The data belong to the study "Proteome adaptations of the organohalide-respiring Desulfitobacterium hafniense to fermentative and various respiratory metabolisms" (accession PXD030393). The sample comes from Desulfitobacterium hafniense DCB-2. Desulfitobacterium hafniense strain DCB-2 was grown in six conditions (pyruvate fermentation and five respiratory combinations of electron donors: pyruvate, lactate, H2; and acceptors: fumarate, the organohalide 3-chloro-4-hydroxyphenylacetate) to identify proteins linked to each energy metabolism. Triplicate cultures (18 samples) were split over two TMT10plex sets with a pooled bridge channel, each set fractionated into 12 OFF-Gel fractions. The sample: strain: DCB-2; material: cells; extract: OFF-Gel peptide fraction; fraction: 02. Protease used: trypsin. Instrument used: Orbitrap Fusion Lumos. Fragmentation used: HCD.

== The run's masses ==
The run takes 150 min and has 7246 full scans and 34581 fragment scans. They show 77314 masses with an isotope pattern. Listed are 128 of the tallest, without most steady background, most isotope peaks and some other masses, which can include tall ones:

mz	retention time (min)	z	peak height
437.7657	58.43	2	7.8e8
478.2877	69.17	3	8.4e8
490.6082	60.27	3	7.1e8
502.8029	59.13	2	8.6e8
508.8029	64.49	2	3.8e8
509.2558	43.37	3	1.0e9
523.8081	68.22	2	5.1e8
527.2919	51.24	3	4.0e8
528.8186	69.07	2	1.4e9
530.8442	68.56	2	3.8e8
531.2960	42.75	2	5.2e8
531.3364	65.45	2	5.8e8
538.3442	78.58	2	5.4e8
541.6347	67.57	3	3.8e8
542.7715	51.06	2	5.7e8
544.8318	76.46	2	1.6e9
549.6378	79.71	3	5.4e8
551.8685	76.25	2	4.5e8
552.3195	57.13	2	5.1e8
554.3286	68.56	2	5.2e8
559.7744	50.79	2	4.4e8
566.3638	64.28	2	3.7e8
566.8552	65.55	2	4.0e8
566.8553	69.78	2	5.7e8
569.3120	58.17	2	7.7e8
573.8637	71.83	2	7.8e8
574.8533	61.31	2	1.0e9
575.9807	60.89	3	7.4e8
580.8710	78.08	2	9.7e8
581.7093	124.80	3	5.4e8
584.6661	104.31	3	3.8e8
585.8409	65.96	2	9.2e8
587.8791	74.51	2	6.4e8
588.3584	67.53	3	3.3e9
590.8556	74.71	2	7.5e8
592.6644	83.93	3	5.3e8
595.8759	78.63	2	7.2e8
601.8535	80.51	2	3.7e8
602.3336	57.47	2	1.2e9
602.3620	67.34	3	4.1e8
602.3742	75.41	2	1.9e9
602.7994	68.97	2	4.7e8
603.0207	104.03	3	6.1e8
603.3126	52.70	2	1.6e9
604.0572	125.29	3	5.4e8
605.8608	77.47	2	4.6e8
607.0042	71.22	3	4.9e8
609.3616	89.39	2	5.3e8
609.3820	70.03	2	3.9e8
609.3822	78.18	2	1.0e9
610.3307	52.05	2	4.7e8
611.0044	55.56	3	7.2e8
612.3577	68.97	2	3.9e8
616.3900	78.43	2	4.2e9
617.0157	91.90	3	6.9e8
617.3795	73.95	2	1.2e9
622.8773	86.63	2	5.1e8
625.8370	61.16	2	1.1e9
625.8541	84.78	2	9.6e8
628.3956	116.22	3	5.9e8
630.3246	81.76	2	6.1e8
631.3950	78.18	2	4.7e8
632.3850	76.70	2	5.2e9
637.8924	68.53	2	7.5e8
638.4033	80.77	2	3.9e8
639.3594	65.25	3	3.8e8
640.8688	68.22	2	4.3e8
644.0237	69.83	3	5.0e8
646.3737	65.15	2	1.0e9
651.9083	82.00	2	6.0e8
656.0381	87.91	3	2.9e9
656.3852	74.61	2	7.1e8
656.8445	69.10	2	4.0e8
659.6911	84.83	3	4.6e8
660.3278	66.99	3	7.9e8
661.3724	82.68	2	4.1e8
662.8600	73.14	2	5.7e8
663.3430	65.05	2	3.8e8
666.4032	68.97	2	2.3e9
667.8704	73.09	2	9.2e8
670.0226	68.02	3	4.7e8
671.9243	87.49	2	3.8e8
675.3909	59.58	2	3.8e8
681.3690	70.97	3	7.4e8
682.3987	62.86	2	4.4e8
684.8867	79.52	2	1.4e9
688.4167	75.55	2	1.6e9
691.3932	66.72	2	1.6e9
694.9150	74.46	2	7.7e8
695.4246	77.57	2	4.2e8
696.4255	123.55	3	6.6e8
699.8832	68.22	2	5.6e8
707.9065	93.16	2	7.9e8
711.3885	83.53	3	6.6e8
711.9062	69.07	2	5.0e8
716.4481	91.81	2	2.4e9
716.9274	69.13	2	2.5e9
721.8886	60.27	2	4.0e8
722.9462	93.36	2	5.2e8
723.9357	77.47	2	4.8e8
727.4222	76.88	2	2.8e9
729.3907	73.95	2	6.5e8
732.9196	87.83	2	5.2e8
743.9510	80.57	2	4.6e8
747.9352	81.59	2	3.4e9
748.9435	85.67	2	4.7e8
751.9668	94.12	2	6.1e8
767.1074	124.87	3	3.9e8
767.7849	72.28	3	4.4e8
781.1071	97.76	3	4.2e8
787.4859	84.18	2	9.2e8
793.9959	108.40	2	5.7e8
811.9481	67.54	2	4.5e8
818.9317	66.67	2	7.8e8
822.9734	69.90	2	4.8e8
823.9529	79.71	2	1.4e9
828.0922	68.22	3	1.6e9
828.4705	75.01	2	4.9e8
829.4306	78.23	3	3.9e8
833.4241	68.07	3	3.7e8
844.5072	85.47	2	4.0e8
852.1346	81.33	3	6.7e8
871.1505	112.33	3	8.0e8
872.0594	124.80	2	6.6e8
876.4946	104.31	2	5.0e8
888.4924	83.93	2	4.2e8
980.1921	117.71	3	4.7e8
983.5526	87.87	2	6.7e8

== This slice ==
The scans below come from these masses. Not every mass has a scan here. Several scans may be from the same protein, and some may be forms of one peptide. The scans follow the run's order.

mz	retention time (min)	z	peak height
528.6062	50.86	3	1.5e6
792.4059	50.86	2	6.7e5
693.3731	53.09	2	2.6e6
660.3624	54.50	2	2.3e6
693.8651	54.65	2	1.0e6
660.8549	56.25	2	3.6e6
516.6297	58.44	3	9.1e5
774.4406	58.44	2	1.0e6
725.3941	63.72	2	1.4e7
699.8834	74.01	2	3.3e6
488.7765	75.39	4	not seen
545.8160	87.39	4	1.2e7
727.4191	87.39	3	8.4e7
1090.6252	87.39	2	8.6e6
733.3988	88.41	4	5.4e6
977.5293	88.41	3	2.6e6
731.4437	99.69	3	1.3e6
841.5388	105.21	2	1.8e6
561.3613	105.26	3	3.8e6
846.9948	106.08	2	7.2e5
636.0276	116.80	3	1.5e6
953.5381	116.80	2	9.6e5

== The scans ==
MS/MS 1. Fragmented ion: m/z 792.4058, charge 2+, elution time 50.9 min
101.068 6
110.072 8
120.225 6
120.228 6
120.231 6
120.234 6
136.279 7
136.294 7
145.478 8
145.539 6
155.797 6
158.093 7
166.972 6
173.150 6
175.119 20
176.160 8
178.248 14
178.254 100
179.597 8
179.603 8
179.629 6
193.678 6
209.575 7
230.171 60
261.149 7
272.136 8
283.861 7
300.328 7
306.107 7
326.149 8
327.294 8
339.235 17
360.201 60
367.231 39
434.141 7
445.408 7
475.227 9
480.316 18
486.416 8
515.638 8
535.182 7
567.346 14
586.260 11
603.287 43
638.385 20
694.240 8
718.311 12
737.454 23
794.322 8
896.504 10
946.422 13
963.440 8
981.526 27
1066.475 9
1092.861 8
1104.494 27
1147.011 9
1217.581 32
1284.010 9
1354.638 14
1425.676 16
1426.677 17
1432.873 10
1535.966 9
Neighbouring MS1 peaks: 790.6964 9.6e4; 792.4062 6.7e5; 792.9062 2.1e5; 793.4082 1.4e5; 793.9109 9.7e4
Proposed peptide: (tmt)-HLSAVEDQDANR [almost certain]
Protein: Translation initiation factor IF-2 (infB, Q24UI6)
Peaks accounted for: 110.07 imm(H) | 158.09 y1-NH3 | 175.12 y1 | 230.17 cleaved tag | 272.14 y2-NH3 | 339.24 a1 | 360.20 y3 | 367.23 b1 | 475.23 y4 | 480.32 b2 | 567.35 b3 | 586.26 y5-NH3 | 603.29 y5 | 638.39 b4 | 718.31 y6 | 737.45 b5 | 946.42 y8 | 981.53 b7 | 1104.49 y10 | 1217.58 y11

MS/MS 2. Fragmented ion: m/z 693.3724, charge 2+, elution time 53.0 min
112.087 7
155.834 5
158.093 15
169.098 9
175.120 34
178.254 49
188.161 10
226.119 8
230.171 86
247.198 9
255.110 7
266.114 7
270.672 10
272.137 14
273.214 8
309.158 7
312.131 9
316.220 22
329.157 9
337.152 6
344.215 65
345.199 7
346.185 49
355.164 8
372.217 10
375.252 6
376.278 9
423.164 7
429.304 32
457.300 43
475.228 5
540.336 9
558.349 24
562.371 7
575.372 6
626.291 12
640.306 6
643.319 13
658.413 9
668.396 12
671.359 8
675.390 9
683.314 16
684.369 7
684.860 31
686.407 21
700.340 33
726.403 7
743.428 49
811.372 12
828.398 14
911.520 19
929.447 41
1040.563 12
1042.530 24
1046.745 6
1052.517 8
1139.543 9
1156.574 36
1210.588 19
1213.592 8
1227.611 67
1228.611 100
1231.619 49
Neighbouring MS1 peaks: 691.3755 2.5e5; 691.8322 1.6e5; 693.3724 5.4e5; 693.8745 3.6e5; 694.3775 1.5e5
Proposed peptide: (tmt)-NLTQGPAEGNR [almost certain]
Protein: Translation initiation factor IF-2 (infB, Q24UI6)
Peaks accounted for: 112.09 imm(R-NH3) | 158.09 y1-NH3 | 169.10 internal PA | 175.12 y1 | 226.12 internal GPA | 230.17 cleaved tag | 272.14 y2-NH3 | 316.22 a1 | 329.16 y3-NH3 | 344.22 b1 | 346.19 y3 | 355.16 internal GPAE | 429.30 a2 | 457.30 b2 | 475.23 y4 | 540.34 b3-H2O | 558.35 b3 | 626.29 y6-NH3 | 643.32 y6 | 658.41 a4 | 668.40 b4-H2O | 683.31 y7-NH3 | 684.37 precursor-H2O^2 | 684.86 precursor-NH3^2 | 686.41 b4 | 700.34 y7 | 726.40 b5-NH3 | 743.43 b5 | 811.37 y8-NH3 | 828.40 y8 | 911.52 b7 | 929.45 y9 | 1040.56 b8 | 1042.53 y10

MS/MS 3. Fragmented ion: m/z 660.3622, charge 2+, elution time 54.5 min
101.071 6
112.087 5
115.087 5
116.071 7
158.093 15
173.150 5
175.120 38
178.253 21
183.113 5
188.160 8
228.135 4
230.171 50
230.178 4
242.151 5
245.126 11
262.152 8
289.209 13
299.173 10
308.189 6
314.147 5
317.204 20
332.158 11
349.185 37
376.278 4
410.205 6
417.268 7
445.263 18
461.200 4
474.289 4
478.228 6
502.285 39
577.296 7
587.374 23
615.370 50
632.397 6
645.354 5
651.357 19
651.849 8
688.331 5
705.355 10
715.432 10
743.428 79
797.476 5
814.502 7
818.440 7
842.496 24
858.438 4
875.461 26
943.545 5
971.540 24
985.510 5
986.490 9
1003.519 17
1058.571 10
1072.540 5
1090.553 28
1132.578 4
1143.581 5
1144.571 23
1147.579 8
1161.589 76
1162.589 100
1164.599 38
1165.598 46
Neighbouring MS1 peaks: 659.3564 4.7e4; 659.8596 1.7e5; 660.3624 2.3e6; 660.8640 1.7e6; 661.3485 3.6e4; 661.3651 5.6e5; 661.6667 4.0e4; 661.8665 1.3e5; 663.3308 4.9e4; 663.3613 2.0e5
Proposed peptide: (tmt)-SQGLQVESSR [almost certain]
Protein: Translation initiation factor IF-2 (infB, Q24UI6)
Peaks accounted for: 101.07 imm(Q) | 112.09 imm(R-NH3) | 158.09 y1-NH3 | 175.12 y1 | 228.14 internal QV | 230.17 cleaved tag | 242.15 internal LQ | 245.13 y2-NH3 | 262.15 y2 | 289.21 a1 | 299.17 internal QGL | 317.20 b1 | 332.16 y3-NH3 | 349.19 y3 | 417.27 a2 | 445.26 b2 | 461.20 y4-NH3 | 474.29 a3 | 478.23 y4 | 502.29 b3 | 577.30 y5 | 587.37 a4 | 615.37 b4 | 651.36 precursor-H2O^2 | 651.85 precursor-NH3^2 | 688.33 y6-NH3 | 705.36 y6 | 715.43 a5 | 743.43 b5 | 814.50 a6 | 818.44 y7 | 842.50 b6 | 858.44 y8-NH3 | 875.46 y8 | 943.55 a7 | 971.54 b7 | 985.51 y9-H2O | 986.49 y9-NH3 | 1003.52 y9 | 1058.57 b8

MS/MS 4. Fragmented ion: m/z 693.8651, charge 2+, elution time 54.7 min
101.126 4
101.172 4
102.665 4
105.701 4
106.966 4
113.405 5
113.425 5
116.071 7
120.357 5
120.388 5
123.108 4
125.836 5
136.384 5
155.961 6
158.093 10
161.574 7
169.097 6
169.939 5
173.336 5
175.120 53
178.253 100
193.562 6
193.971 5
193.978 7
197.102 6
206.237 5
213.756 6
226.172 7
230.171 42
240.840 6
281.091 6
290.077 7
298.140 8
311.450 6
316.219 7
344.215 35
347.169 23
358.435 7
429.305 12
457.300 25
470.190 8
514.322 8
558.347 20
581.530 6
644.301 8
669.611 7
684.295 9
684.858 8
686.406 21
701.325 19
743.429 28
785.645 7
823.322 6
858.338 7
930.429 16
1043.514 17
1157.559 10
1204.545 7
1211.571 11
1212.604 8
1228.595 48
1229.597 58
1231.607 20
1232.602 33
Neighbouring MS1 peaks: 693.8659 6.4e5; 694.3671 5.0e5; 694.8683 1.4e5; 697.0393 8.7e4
Relative to scan 2, the neutral mass is about 0.99 Da heavier. Shared peaks include scan 2's b1, b2, b3, b4, b5 and y1. Moved by the same mass: scan 2's y3 to 347.17, y6 to 644.30, y7 to 701.33, y9 to 930.43, y10 to 1043.51.
Proposed peptide: (tmt)-NLTQGPAEGN(deam)R [almost certain]
Protein: Translation initiation factor IF-2 (infB, Q24UI6)
Peaks accounted for: 158.09 y1-NH3 | 175.12 y1 | 230.17 cleaved tag | 298.14 internal PAE | 316.22 a1 | 344.22 b1 | 347.17 y3 | 429.31 a2 | 457.30 b2 | 470.19 internal PAEGN(deam) | 558.35 b3 | 644.30 y6 | 684.30 y7-NH3 | 684.86 precursor-H2O^2 | 686.41 b4 | 701.33 y7 | 743.43 b5 | 930.43 y9 | 1043.51 y10 | 1212.60 b10

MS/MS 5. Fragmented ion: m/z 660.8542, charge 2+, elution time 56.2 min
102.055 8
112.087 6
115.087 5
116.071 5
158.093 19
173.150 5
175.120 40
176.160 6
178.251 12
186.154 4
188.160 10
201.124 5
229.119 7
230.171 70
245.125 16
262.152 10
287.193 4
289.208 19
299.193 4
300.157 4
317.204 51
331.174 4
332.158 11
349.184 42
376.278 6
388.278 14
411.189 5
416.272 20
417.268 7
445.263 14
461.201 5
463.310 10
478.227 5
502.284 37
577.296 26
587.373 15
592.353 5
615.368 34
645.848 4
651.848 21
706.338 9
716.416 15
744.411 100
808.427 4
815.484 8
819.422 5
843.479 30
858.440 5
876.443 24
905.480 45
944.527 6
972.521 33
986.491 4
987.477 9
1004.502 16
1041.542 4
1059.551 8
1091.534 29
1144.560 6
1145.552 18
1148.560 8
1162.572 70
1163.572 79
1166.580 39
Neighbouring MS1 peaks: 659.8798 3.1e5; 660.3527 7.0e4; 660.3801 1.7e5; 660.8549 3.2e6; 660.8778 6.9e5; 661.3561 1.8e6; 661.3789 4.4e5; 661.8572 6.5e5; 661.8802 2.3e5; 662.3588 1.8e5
Against scan 3, the neutral mass is about 0.98 Da heavier. Shared peaks include that scan's b2, b3, b4, y1, y2, y3, y4 and y5. Moved by the same mass: that scan's b5 to 744.41, b6 to 843.48, b7 to 972.52, b8 to 1059.55, y6 to 706.34.
Proposed peptide: (tmt)-SQGLQ(deam)VESSR [almost certain]
Protein: Translation initiation factor IF-2 (infB, Q24UI6)
Peaks accounted for: 102.06 imm(E) | 112.09 imm(R-NH3) | 158.09 y1-NH3 | 175.12 y1 | 201.12 internal Q(deam)V-CO | 229.12 internal Q(deam)V | 230.17 cleaved tag | 245.13 y2-NH3 | 262.15 y2 | 289.21 a1 | 300.16 internal GLQ(deam) | 317.20 b1 | 331.17 y3-H2O | 332.16 y3-NH3 | 349.18 y3 | 417.27 a2 | 445.26 b2 | 461.20 y4-NH3 | 478.23 y4 | 502.28 b3 | 577.30 y5 | 587.37 a4 | 615.37 b4 | 651.85 precursor-H2O^2 | 706.34 y6 | 716.42 a5 | 744.41 b5 | 815.48 a6 | 819.42 y7 | 843.48 b6 | 858.44 y8-H2O | 876.44 y8 | 944.53 a7 | 972.52 b7 | 986.49 y9-H2O | 987.48 y9-NH3 | 1004.50 y9 | 1041.54 b8-H2O | 1059.55 b8

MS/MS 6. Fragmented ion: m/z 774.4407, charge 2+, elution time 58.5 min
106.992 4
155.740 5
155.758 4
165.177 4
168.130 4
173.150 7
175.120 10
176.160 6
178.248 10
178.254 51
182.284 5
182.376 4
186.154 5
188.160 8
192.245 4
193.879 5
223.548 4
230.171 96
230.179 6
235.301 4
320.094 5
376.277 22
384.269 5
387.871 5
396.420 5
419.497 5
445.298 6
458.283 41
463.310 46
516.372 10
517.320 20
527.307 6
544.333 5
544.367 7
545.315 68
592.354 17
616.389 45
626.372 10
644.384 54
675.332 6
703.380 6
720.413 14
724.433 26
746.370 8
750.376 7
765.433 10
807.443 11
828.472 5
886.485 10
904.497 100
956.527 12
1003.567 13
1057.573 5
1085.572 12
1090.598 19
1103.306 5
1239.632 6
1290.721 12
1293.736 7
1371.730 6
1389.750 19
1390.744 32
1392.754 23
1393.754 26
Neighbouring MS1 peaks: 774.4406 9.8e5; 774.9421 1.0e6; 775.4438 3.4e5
Proposed peptide: (tmt)-K(succ)SVPSQESK(tmt) [highly likely]
Protein: Translation initiation factor IF-2 (infB, Q24UI6)
Peaks accounted for: 230.17 cleaved tag | 376.28 y1 | 445.30 y2-H2O | 458.28 b1 | 463.31 y2 | 517.32 a2 | 527.31 b2-H2O | 545.32 b2 | 592.35 y3 | 616.39 a3 | 626.37 b3-H2O | 644.38 b3 | 703.38 y4-NH3 | 720.41 y4 | 765.43 precursor-H2O^2 | 807.44 y5 | 828.47 b5 | 886.49 y6-H2O | 904.50 y6 | 956.53 b6 | 1003.57 y7 | 1057.57 a7 | 1085.57 b7 | 1090.60 y8

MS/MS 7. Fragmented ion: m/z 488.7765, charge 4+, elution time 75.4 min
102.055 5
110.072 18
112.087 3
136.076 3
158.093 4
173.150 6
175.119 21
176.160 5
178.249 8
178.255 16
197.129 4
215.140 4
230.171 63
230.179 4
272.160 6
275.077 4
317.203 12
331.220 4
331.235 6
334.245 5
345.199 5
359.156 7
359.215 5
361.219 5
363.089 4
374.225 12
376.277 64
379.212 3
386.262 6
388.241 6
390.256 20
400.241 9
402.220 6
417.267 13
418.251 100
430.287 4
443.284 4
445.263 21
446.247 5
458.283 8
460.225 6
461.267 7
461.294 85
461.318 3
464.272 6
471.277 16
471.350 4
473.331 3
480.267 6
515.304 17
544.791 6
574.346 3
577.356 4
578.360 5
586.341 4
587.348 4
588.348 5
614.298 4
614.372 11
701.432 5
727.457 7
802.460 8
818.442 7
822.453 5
Proposed peptide: (tmt)-DGIVIHEGELESLRR [almost certain]
Protein: Translation initiation factor IF-2 (infB, Q24UI6)
Peaks accounted for: 102.06 imm(E) | 110.07 imm(H) | 112.09 imm(R-NH3) | 158.09 y1-NH3 | 175.12 y1 | 230.17 cleaved tag | 317.20 a1 | 331.22 y2 | 345.20 b1 | 374.23 a2 | 402.22 b2 | 480.27 y8^2 | 515.30 b3 | 544.79 y9^2 | 614.37 b4 | 727.46 b5

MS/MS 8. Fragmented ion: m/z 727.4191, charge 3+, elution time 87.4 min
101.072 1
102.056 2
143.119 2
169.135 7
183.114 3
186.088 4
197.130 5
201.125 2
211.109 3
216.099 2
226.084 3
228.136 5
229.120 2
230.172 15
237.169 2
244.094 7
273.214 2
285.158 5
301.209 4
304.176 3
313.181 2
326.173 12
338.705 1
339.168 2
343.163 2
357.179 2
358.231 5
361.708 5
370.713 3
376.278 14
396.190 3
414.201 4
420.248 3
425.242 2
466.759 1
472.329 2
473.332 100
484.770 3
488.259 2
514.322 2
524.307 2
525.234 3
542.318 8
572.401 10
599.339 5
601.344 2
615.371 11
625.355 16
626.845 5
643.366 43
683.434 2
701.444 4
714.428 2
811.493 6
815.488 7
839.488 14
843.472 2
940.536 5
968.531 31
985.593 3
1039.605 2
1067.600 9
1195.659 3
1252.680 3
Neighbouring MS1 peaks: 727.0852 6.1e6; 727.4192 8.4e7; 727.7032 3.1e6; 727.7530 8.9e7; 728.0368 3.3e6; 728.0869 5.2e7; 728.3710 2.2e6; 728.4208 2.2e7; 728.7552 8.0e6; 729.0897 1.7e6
Proposed peptide: (tmt)-AGPSTPVEVQGLNEVPK(tmt) [almost certain]
Protein: Translation initiation factor IF-2 (infB, Q24UI6)
Peaks accounted for: 101.07 imm(Q) | 102.06 imm(E) | 169.14 internal PV-CO | 186.09 internal QG | 197.13 internal PV | 201.13 internal VE-CO | 211.11 internal VE-H2O | 216.10 internal NE-CO | 226.08 internal NE-H2O | 228.14 internal VQ | 229.12 internal VE | 230.17 cleaved tag | 237.17 y2^2 | 244.09 internal NE | 273.21 a1 | 285.16 internal VQG | 301.21 b1 | 326.17 internal PVE | 339.17 internal EVQ-H2O | 343.16 internal NEV | 357.18 internal EVQ | 358.23 b2 | 376.28 y1 | 414.20 internal EVQG | 425.24 internal PVEV | 473.33 y2 | 514.32 a4 | 524.31 b4-H2O | 542.32 b4 | 572.40 y3 | 615.37 a5 | 625.36 b5-H2O | 643.37 b5 | 683.43 y4-H2O | 701.44 y4 | 811.49 a7 | 815.49 y5 | 839.49 b7 | 940.54 a8 | 968.53 b8 | 985.59 y7 | 1039.61 a9 | 1067.60 b9 | 1195.66 b10 | 1252.68 b11

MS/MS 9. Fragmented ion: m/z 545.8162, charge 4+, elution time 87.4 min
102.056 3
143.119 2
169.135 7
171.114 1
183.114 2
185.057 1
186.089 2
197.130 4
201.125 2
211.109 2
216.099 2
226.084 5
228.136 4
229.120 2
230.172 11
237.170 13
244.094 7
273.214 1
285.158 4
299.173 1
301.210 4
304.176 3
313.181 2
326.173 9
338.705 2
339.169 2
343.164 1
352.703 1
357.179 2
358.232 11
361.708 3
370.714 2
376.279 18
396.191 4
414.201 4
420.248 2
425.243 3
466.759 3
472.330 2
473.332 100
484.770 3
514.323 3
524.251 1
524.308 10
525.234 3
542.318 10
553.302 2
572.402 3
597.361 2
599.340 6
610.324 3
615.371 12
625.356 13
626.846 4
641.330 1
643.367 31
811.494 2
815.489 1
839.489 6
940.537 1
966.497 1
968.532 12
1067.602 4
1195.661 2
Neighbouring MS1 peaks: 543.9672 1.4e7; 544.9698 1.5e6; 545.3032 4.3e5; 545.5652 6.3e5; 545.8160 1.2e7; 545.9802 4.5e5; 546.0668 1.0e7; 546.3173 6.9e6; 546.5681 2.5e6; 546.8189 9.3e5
The same neutral mass as scan 8, at another charge and at about the same time. The peaks in common include that scan's b8, b9, b10, y1, y2, y2^2, y3 and y5.
Proposed peptide: (tmt)-AGPSTPVEVQGLNEVPK(tmt) [almost certain]
Protein: Translation initiation factor IF-2 (infB, Q24UI6)
Peaks accounted for: 102.06 imm(E) | 143.12 internal GL-CO | 169.14 internal PV-CO | 171.11 internal GL | 186.09 internal QG | 197.13 internal PV | 201.13 internal VE-CO | 211.11 internal VE-H2O | 216.10 internal NE-CO | 226.08 internal NE-H2O | 228.14 internal VQ | 229.12 internal VE | 230.17 cleaved tag | 237.17 y2^2 | 244.09 internal NE | 273.21 a1 | 285.16 internal VQG | 299.17 internal QGL | 301.21 b1 | 326.17 internal PVE | 339.17 internal EVQ-H2O | 343.16 internal NEV | 357.18 internal EVQ | 358.23 b2 | 376.28 y1 | 414.20 internal EVQG | 425.24 internal PVEV | 473.33 y2 | 514.32 a4 | 524.31 b4-H2O | 542.32 b4 | 553.30 internal PVEVQ | 572.40 y3 | 610.32 internal PVEVQG | 615.37 a5 | 625.36 b5-H2O | 643.37 b5 | 811.49 a7 | 815.49 y5 | 839.49 b7 | 940.54 a8 | 968.53 b8 | 1067.60 b9 | 1195.66 b10

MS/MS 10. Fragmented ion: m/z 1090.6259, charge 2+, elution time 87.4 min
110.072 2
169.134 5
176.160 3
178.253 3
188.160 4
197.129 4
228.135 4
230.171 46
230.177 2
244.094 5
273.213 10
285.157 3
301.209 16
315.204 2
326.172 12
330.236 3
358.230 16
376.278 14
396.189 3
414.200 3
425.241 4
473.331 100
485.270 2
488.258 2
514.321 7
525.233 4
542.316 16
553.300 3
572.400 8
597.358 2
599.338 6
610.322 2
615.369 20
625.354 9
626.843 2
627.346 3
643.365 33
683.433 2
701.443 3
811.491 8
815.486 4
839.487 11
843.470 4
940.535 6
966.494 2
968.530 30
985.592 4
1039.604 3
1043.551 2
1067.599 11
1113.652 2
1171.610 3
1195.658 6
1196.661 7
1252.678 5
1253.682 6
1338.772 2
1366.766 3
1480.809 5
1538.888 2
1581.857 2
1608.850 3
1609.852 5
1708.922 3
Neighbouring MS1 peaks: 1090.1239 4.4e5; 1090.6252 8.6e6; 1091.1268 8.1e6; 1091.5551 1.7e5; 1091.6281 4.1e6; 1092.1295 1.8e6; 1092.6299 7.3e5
The same neutral mass as scan 9, at another charge and at about the same time. Shared peaks include that scan's b7, b8, b9, b10, y1, y2, y3 and y5.
Proposed peptide: (tmt)-AGPSTPVEVQGLNEVPK(tmt) [almost certain]
Protein: Translation initiation factor IF-2 (infB, Q24UI6)
Peaks accounted for: 169.13 internal PV-CO | 197.13 internal PV | 228.14 internal VQ | 230.17 cleaved tag | 244.09 internal NE | 273.21 a1 | 285.16 internal VQG | 301.21 b1 | 326.17 internal PVE | 330.24 a2 | 358.23 b2 | 376.28 y1 | 414.20 internal EVQG | 425.24 internal PVEV | 473.33 y2 | 514.32 a4 | 542.32 b4 | 553.30 internal PVEVQ | 572.40 y3 | 610.32 internal PVEVQG | 615.37 a5 | 625.35 b5-H2O | 643.37 b5 | 683.43 y4-H2O | 701.44 y4 | 811.49 a7 | 815.49 y5 | 839.49 b7 | 940.54 a8 | 968.53 b8 | 985.59 y7 | 1039.60 a9 | 1067.60 b9 | 1113.65 y8 | 1195.66 b10 | 1196.66 b10+i | 1252.68 b11 | 1253.68 b11+i | 1608.85 b14

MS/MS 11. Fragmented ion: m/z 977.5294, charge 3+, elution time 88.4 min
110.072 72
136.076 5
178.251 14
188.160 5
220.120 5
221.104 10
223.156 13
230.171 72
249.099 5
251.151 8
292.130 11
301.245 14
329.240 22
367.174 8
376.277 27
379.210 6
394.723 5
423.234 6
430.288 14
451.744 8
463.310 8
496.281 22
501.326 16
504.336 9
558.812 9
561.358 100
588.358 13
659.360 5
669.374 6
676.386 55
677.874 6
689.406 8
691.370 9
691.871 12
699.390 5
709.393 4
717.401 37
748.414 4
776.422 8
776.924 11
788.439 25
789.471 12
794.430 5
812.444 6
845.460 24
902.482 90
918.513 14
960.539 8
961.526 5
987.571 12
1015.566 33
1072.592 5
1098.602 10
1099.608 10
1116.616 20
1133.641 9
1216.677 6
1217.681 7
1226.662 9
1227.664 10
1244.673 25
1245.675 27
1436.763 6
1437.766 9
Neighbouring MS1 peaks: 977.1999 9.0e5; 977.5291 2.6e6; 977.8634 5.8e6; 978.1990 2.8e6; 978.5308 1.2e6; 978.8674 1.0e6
Proposed peptide: (tmt)-VTASEAGGITQHIGAYQVEIN(deam)GQK(tmt) [almost certain]
Protein: Translation initiation factor IF-2 (infB, Q24UI6)
Peaks accounted for: 110.07 imm(H) | 136.08 imm(Y) | 223.16 internal HI-CO | 230.17 cleaved tag | 251.15 internal HI | 292.13 internal YQ | 301.25 a1 | 329.24 b1 | 367.17 internal TQH | 376.28 y1 | 379.21 internal QHI | 430.29 b2 | 501.33 b3 | 504.34 y2 | 561.36 y3 | 588.36 b4 | 659.36 y4-NH3 | 676.39 y4 | 689.41 a5 | 691.37 b12^2 | 691.87 b12^2+i | 699.39 b5-H2O | 717.40 b5 | 776.42 b14^2 | 776.92 b14^2+i | 788.44 b6 | 789.47 y5 | 845.46 b7 | 902.48 b8 | 918.51 y6 | 987.57 a9 | 1015.57 b9 | 1098.60 b10-H2O | 1099.61 b10-H2O+i | 1116.62 b10 | 1216.68 a11 | 1217.68 a11+i | 1226.66 b11-H2O | 1227.66 b11-H2O+i | 1244.67 b11 | 1245.68 b11+i | 1436.76 y11 | 1437.77 y11+i

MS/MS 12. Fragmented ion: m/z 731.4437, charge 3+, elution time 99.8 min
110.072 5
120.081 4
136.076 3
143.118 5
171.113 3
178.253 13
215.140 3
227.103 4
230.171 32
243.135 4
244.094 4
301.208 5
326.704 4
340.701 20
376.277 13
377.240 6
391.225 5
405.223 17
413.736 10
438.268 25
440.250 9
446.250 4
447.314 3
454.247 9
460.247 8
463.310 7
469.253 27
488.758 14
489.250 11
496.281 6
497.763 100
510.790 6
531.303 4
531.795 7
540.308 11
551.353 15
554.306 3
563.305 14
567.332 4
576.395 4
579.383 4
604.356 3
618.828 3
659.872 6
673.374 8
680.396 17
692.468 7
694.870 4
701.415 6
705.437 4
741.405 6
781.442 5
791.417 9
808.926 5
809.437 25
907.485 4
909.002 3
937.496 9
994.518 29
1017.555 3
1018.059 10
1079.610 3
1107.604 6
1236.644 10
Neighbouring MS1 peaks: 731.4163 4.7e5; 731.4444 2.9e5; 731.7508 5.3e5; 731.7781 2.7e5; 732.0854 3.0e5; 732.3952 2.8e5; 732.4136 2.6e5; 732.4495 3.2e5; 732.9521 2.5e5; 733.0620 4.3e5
Proposed peptide: (tmt)-HIVIPESLTVQDLAAK(tmt) [highly likely]
Protein: Translation initiation factor IF-2 (infB, Q24UI6)
Peaks accounted for: 110.07 imm(H) | 230.17 cleaved tag | 376.28 y1 | 447.31 y2 | 579.38 b3 | 692.47 b4 | 781.44 b12^2

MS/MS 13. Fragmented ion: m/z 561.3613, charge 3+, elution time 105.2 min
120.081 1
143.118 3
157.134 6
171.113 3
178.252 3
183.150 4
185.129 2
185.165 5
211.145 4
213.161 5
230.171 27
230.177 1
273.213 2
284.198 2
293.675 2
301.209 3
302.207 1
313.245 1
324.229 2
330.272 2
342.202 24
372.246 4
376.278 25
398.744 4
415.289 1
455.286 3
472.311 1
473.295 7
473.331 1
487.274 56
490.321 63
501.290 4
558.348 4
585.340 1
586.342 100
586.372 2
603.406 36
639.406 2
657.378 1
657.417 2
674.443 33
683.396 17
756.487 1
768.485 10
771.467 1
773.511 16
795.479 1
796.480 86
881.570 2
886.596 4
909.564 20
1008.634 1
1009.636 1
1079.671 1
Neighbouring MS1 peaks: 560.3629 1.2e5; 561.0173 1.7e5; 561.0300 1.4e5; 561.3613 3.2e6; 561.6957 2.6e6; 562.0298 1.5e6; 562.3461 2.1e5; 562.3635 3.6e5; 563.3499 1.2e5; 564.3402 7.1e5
Proposed peptide: (tmt)-AADVPIIVAINK(tmt) [almost certain]
Protein: Translation initiation factor IF-2 (infB, Q24UI6)
Peaks accounted for: 143.12 internal VA-CO | 157.13 internal AI-CO | 171.11 internal VA | 183.15 internal PI-CO | 185.13 internal AI | 185.17 internal IV-CO | 211.15 internal PI | 213.16 internal IV | 230.17 cleaved tag | 273.21 a1 | 284.20 internal IVA | 301.21 b1 | 302.21 y3^2 | 324.23 internal PII | 372.25 b2 | 376.28 y1 | 472.31 y2-H2O | 473.30 y2-NH3 | 487.27 b3 | 490.32 y2 | 558.35 a4 | 586.34 b4 | 603.41 y3 | 657.42 y4-NH3 | 674.44 y4 | 683.40 b5 | 756.49 y5-NH3 | 768.49 a6 | 773.51 y5 | 796.48 b6 | 881.57 a7 | 886.60 y6 | 909.56 b7 | 1008.63 b8 | 1009.64 b8+i | 1079.67 b9

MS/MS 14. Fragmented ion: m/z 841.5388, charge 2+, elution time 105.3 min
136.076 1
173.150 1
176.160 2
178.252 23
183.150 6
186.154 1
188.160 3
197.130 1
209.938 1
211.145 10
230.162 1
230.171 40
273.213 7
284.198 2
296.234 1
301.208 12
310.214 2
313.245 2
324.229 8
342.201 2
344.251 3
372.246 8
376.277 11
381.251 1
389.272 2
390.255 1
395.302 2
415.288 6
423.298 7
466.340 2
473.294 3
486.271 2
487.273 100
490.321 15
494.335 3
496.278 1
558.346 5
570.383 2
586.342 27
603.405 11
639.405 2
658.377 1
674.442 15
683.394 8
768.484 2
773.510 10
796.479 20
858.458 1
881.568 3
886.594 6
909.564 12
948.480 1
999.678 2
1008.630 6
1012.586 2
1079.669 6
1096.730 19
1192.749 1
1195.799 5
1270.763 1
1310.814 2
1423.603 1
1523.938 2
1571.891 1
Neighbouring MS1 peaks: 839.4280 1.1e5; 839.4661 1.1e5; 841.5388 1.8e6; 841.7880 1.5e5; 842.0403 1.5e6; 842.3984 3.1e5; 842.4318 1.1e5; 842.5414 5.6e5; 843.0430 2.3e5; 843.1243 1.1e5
The same neutral mass as scan 13, in a different charge state and at about the same time. Shared peaks include that scan's b8, b9, y1, y2, y3, y4, y5 and y6.
Proposed peptide: (tmt)-AADVPIIVAINK(tmt) [almost certain]
Protein: Translation initiation factor IF-2 (infB, Q24UI6)
Peaks accounted for: 183.15 internal PI-CO | 197.13 internal VP | 211.15 internal PI | 230.17 cleaved tag | 273.21 a1 | 284.20 internal IVA | 301.21 b1 | 310.21 internal VPI | 324.23 internal PII | 344.25 a2 | 372.25 b2 | 376.28 y1 | 423.30 internal VPII | 473.29 y2-NH3 | 487.27 b3 | 490.32 y2 | 494.34 internal PIIVA | 558.35 a4 | 586.34 b4 | 603.41 y3 | 674.44 y4 | 683.39 b5 | 768.48 a6 | 773.51 y5 | 796.48 b6 | 881.57 a7 | 886.59 y6 | 909.56 b7 | 999.68 y7 | 1008.63 b8 | 1079.67 b9 | 1096.73 y8 | 1192.75 b10 | 1195.80 y9

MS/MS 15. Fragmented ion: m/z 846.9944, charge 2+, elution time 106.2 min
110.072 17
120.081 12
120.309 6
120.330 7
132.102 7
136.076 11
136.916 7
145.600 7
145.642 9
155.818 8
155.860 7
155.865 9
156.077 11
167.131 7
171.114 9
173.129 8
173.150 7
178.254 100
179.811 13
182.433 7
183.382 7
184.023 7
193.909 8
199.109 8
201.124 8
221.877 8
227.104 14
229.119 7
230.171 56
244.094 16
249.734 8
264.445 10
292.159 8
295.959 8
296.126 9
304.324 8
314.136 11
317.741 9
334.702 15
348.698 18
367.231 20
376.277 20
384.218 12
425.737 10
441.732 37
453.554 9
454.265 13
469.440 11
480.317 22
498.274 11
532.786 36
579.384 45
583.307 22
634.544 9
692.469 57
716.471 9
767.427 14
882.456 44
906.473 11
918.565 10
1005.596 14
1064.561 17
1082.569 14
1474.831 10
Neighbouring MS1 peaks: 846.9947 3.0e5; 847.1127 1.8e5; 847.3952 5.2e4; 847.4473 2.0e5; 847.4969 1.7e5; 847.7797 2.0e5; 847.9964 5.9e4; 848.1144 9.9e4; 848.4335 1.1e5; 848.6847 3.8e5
Proposed peptide: (tmt)-HIVIPESLTVQDL [almost certain]
Protein: Translation initiation factor IF-2 (infB, Q24UI6)
Peaks accounted for: 110.07 imm(H) | 132.10 y1 | 229.12 y2-H2O | 230.17 cleaved tag | 296.13 internal PES-H2O | 314.14 internal PES | 367.23 b1 | 480.32 b2 | 579.38 b3 | 692.47 b4 | 918.57 b6 | 1005.60 b7

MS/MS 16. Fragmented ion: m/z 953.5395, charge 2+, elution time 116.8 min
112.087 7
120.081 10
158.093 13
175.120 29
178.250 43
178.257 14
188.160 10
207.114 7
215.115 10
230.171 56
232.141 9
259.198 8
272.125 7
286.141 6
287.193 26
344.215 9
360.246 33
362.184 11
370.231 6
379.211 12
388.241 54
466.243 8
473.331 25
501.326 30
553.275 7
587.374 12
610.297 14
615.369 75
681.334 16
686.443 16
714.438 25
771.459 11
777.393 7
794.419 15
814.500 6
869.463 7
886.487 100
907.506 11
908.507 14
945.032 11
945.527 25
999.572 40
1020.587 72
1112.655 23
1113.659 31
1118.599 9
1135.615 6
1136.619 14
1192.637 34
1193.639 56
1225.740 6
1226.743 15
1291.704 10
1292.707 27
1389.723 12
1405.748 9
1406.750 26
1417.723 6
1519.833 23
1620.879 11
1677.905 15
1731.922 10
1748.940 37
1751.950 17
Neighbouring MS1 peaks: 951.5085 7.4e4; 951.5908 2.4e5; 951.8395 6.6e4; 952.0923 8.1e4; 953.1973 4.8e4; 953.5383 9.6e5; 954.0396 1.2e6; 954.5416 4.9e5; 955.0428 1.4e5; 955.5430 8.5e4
Proposed peptide: (tmt)-GTLNVGDIILAGSSFGR [almost certain]
Protein: Translation initiation factor IF-2 (infB, Q24UI6)
Peaks accounted for: 112.09 imm(R-NH3) | 120.08 imm(F) | 158.09 y1-NH3 | 175.12 y1 | 215.12 y2-NH3 | 230.17 cleaved tag | 232.14 y2 | 259.20 a1 | 272.13 internal VGD | 286.14 internal GDI | 287.19 b1 | 360.25 a2 | 362.18 y3-NH3 | 370.23 b2-H2O | 379.21 y3 | 388.24 b2 | 466.24 y4 | 473.33 a3 | 501.33 b3 | 553.28 y5 | 587.37 a4 | 610.30 y6 | 615.37 b4 | 681.33 y7 | 686.44 a5 | 714.44 b5 | 771.46 b6 | 777.39 y8-NH3 | 794.42 y8 | 869.46 b7-NH3 | 886.49 b7 | 907.51 y9 | 945.03 precursor-NH3^2 | 945.53 precursor-NH3^2+i | 999.57 b8 | 1020.59 y10 | 1112.66 b9 | 1113.66 b9+i | 1135.62 y11 | 1192.64 y12 | 1225.74 b10 | 1291.70 y13 | 1405.75 y14

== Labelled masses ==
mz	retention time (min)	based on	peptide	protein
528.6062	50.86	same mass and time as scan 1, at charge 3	(tmt)-HLSAVEDQDANR	infB
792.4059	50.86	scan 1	(tmt)-HLSAVEDQDANR	infB
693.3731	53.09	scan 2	(tmt)-NLTQGPAEGNR	infB
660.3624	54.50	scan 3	(tmt)-SQGLQVESSR	infB
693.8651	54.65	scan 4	(tmt)-NLTQGPAEGN(deam)R	infB
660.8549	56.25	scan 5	(tmt)-SQGLQ(deam)VESSR	infB
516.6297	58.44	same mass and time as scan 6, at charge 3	(tmt)-K(succ)SVPSQESK(tmt)	infB
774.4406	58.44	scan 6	(tmt)-K(succ)SVPSQESK(tmt)	infB
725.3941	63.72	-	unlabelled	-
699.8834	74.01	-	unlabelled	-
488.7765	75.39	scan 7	(tmt)-DGIVIHEGELESLRR	infB
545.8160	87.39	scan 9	(tmt)-AGPSTPVEVQGLNEVPK(tmt)	infB
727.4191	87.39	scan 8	(tmt)-AGPSTPVEVQGLNEVPK(tmt)	infB
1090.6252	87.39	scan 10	(tmt)-AGPSTPVEVQGLNEVPK(tmt)	infB
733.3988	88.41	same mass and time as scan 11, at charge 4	(tmt)-VTASEAGGITQHIGAYQVEIN(deam)GQK(tmt)	infB
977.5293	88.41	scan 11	(tmt)-VTASEAGGITQHIGAYQVEIN(deam)GQK(tmt)	infB
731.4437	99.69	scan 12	(tmt)-HIVIPESLTVQDLAAK(tmt)	infB
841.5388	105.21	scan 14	(tmt)-AADVPIIVAINK(tmt)	infB
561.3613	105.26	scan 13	(tmt)-AADVPIIVAINK(tmt)	infB
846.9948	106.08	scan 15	(tmt)-HIVIPESLTVQDL	infB
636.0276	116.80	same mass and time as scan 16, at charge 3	(tmt)-GTLNVGDIILAGSSFGR	infB
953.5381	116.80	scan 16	(tmt)-GTLNVGDIILAGSSFGR	infB

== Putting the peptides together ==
- Scans 1, 2, 3, 4, 5, 6, 7, 8, 9, 10, 11, 12, 13, 14, 15 and 16: 11 peptides of Translation initiation factor IF-2 (infB, Q24UI6). These scans cover residues 33-44, 63-82, 85-94, 392-407, 498-521, 570-581, 671-687, 702-718 and 915-929 of its 971 residues.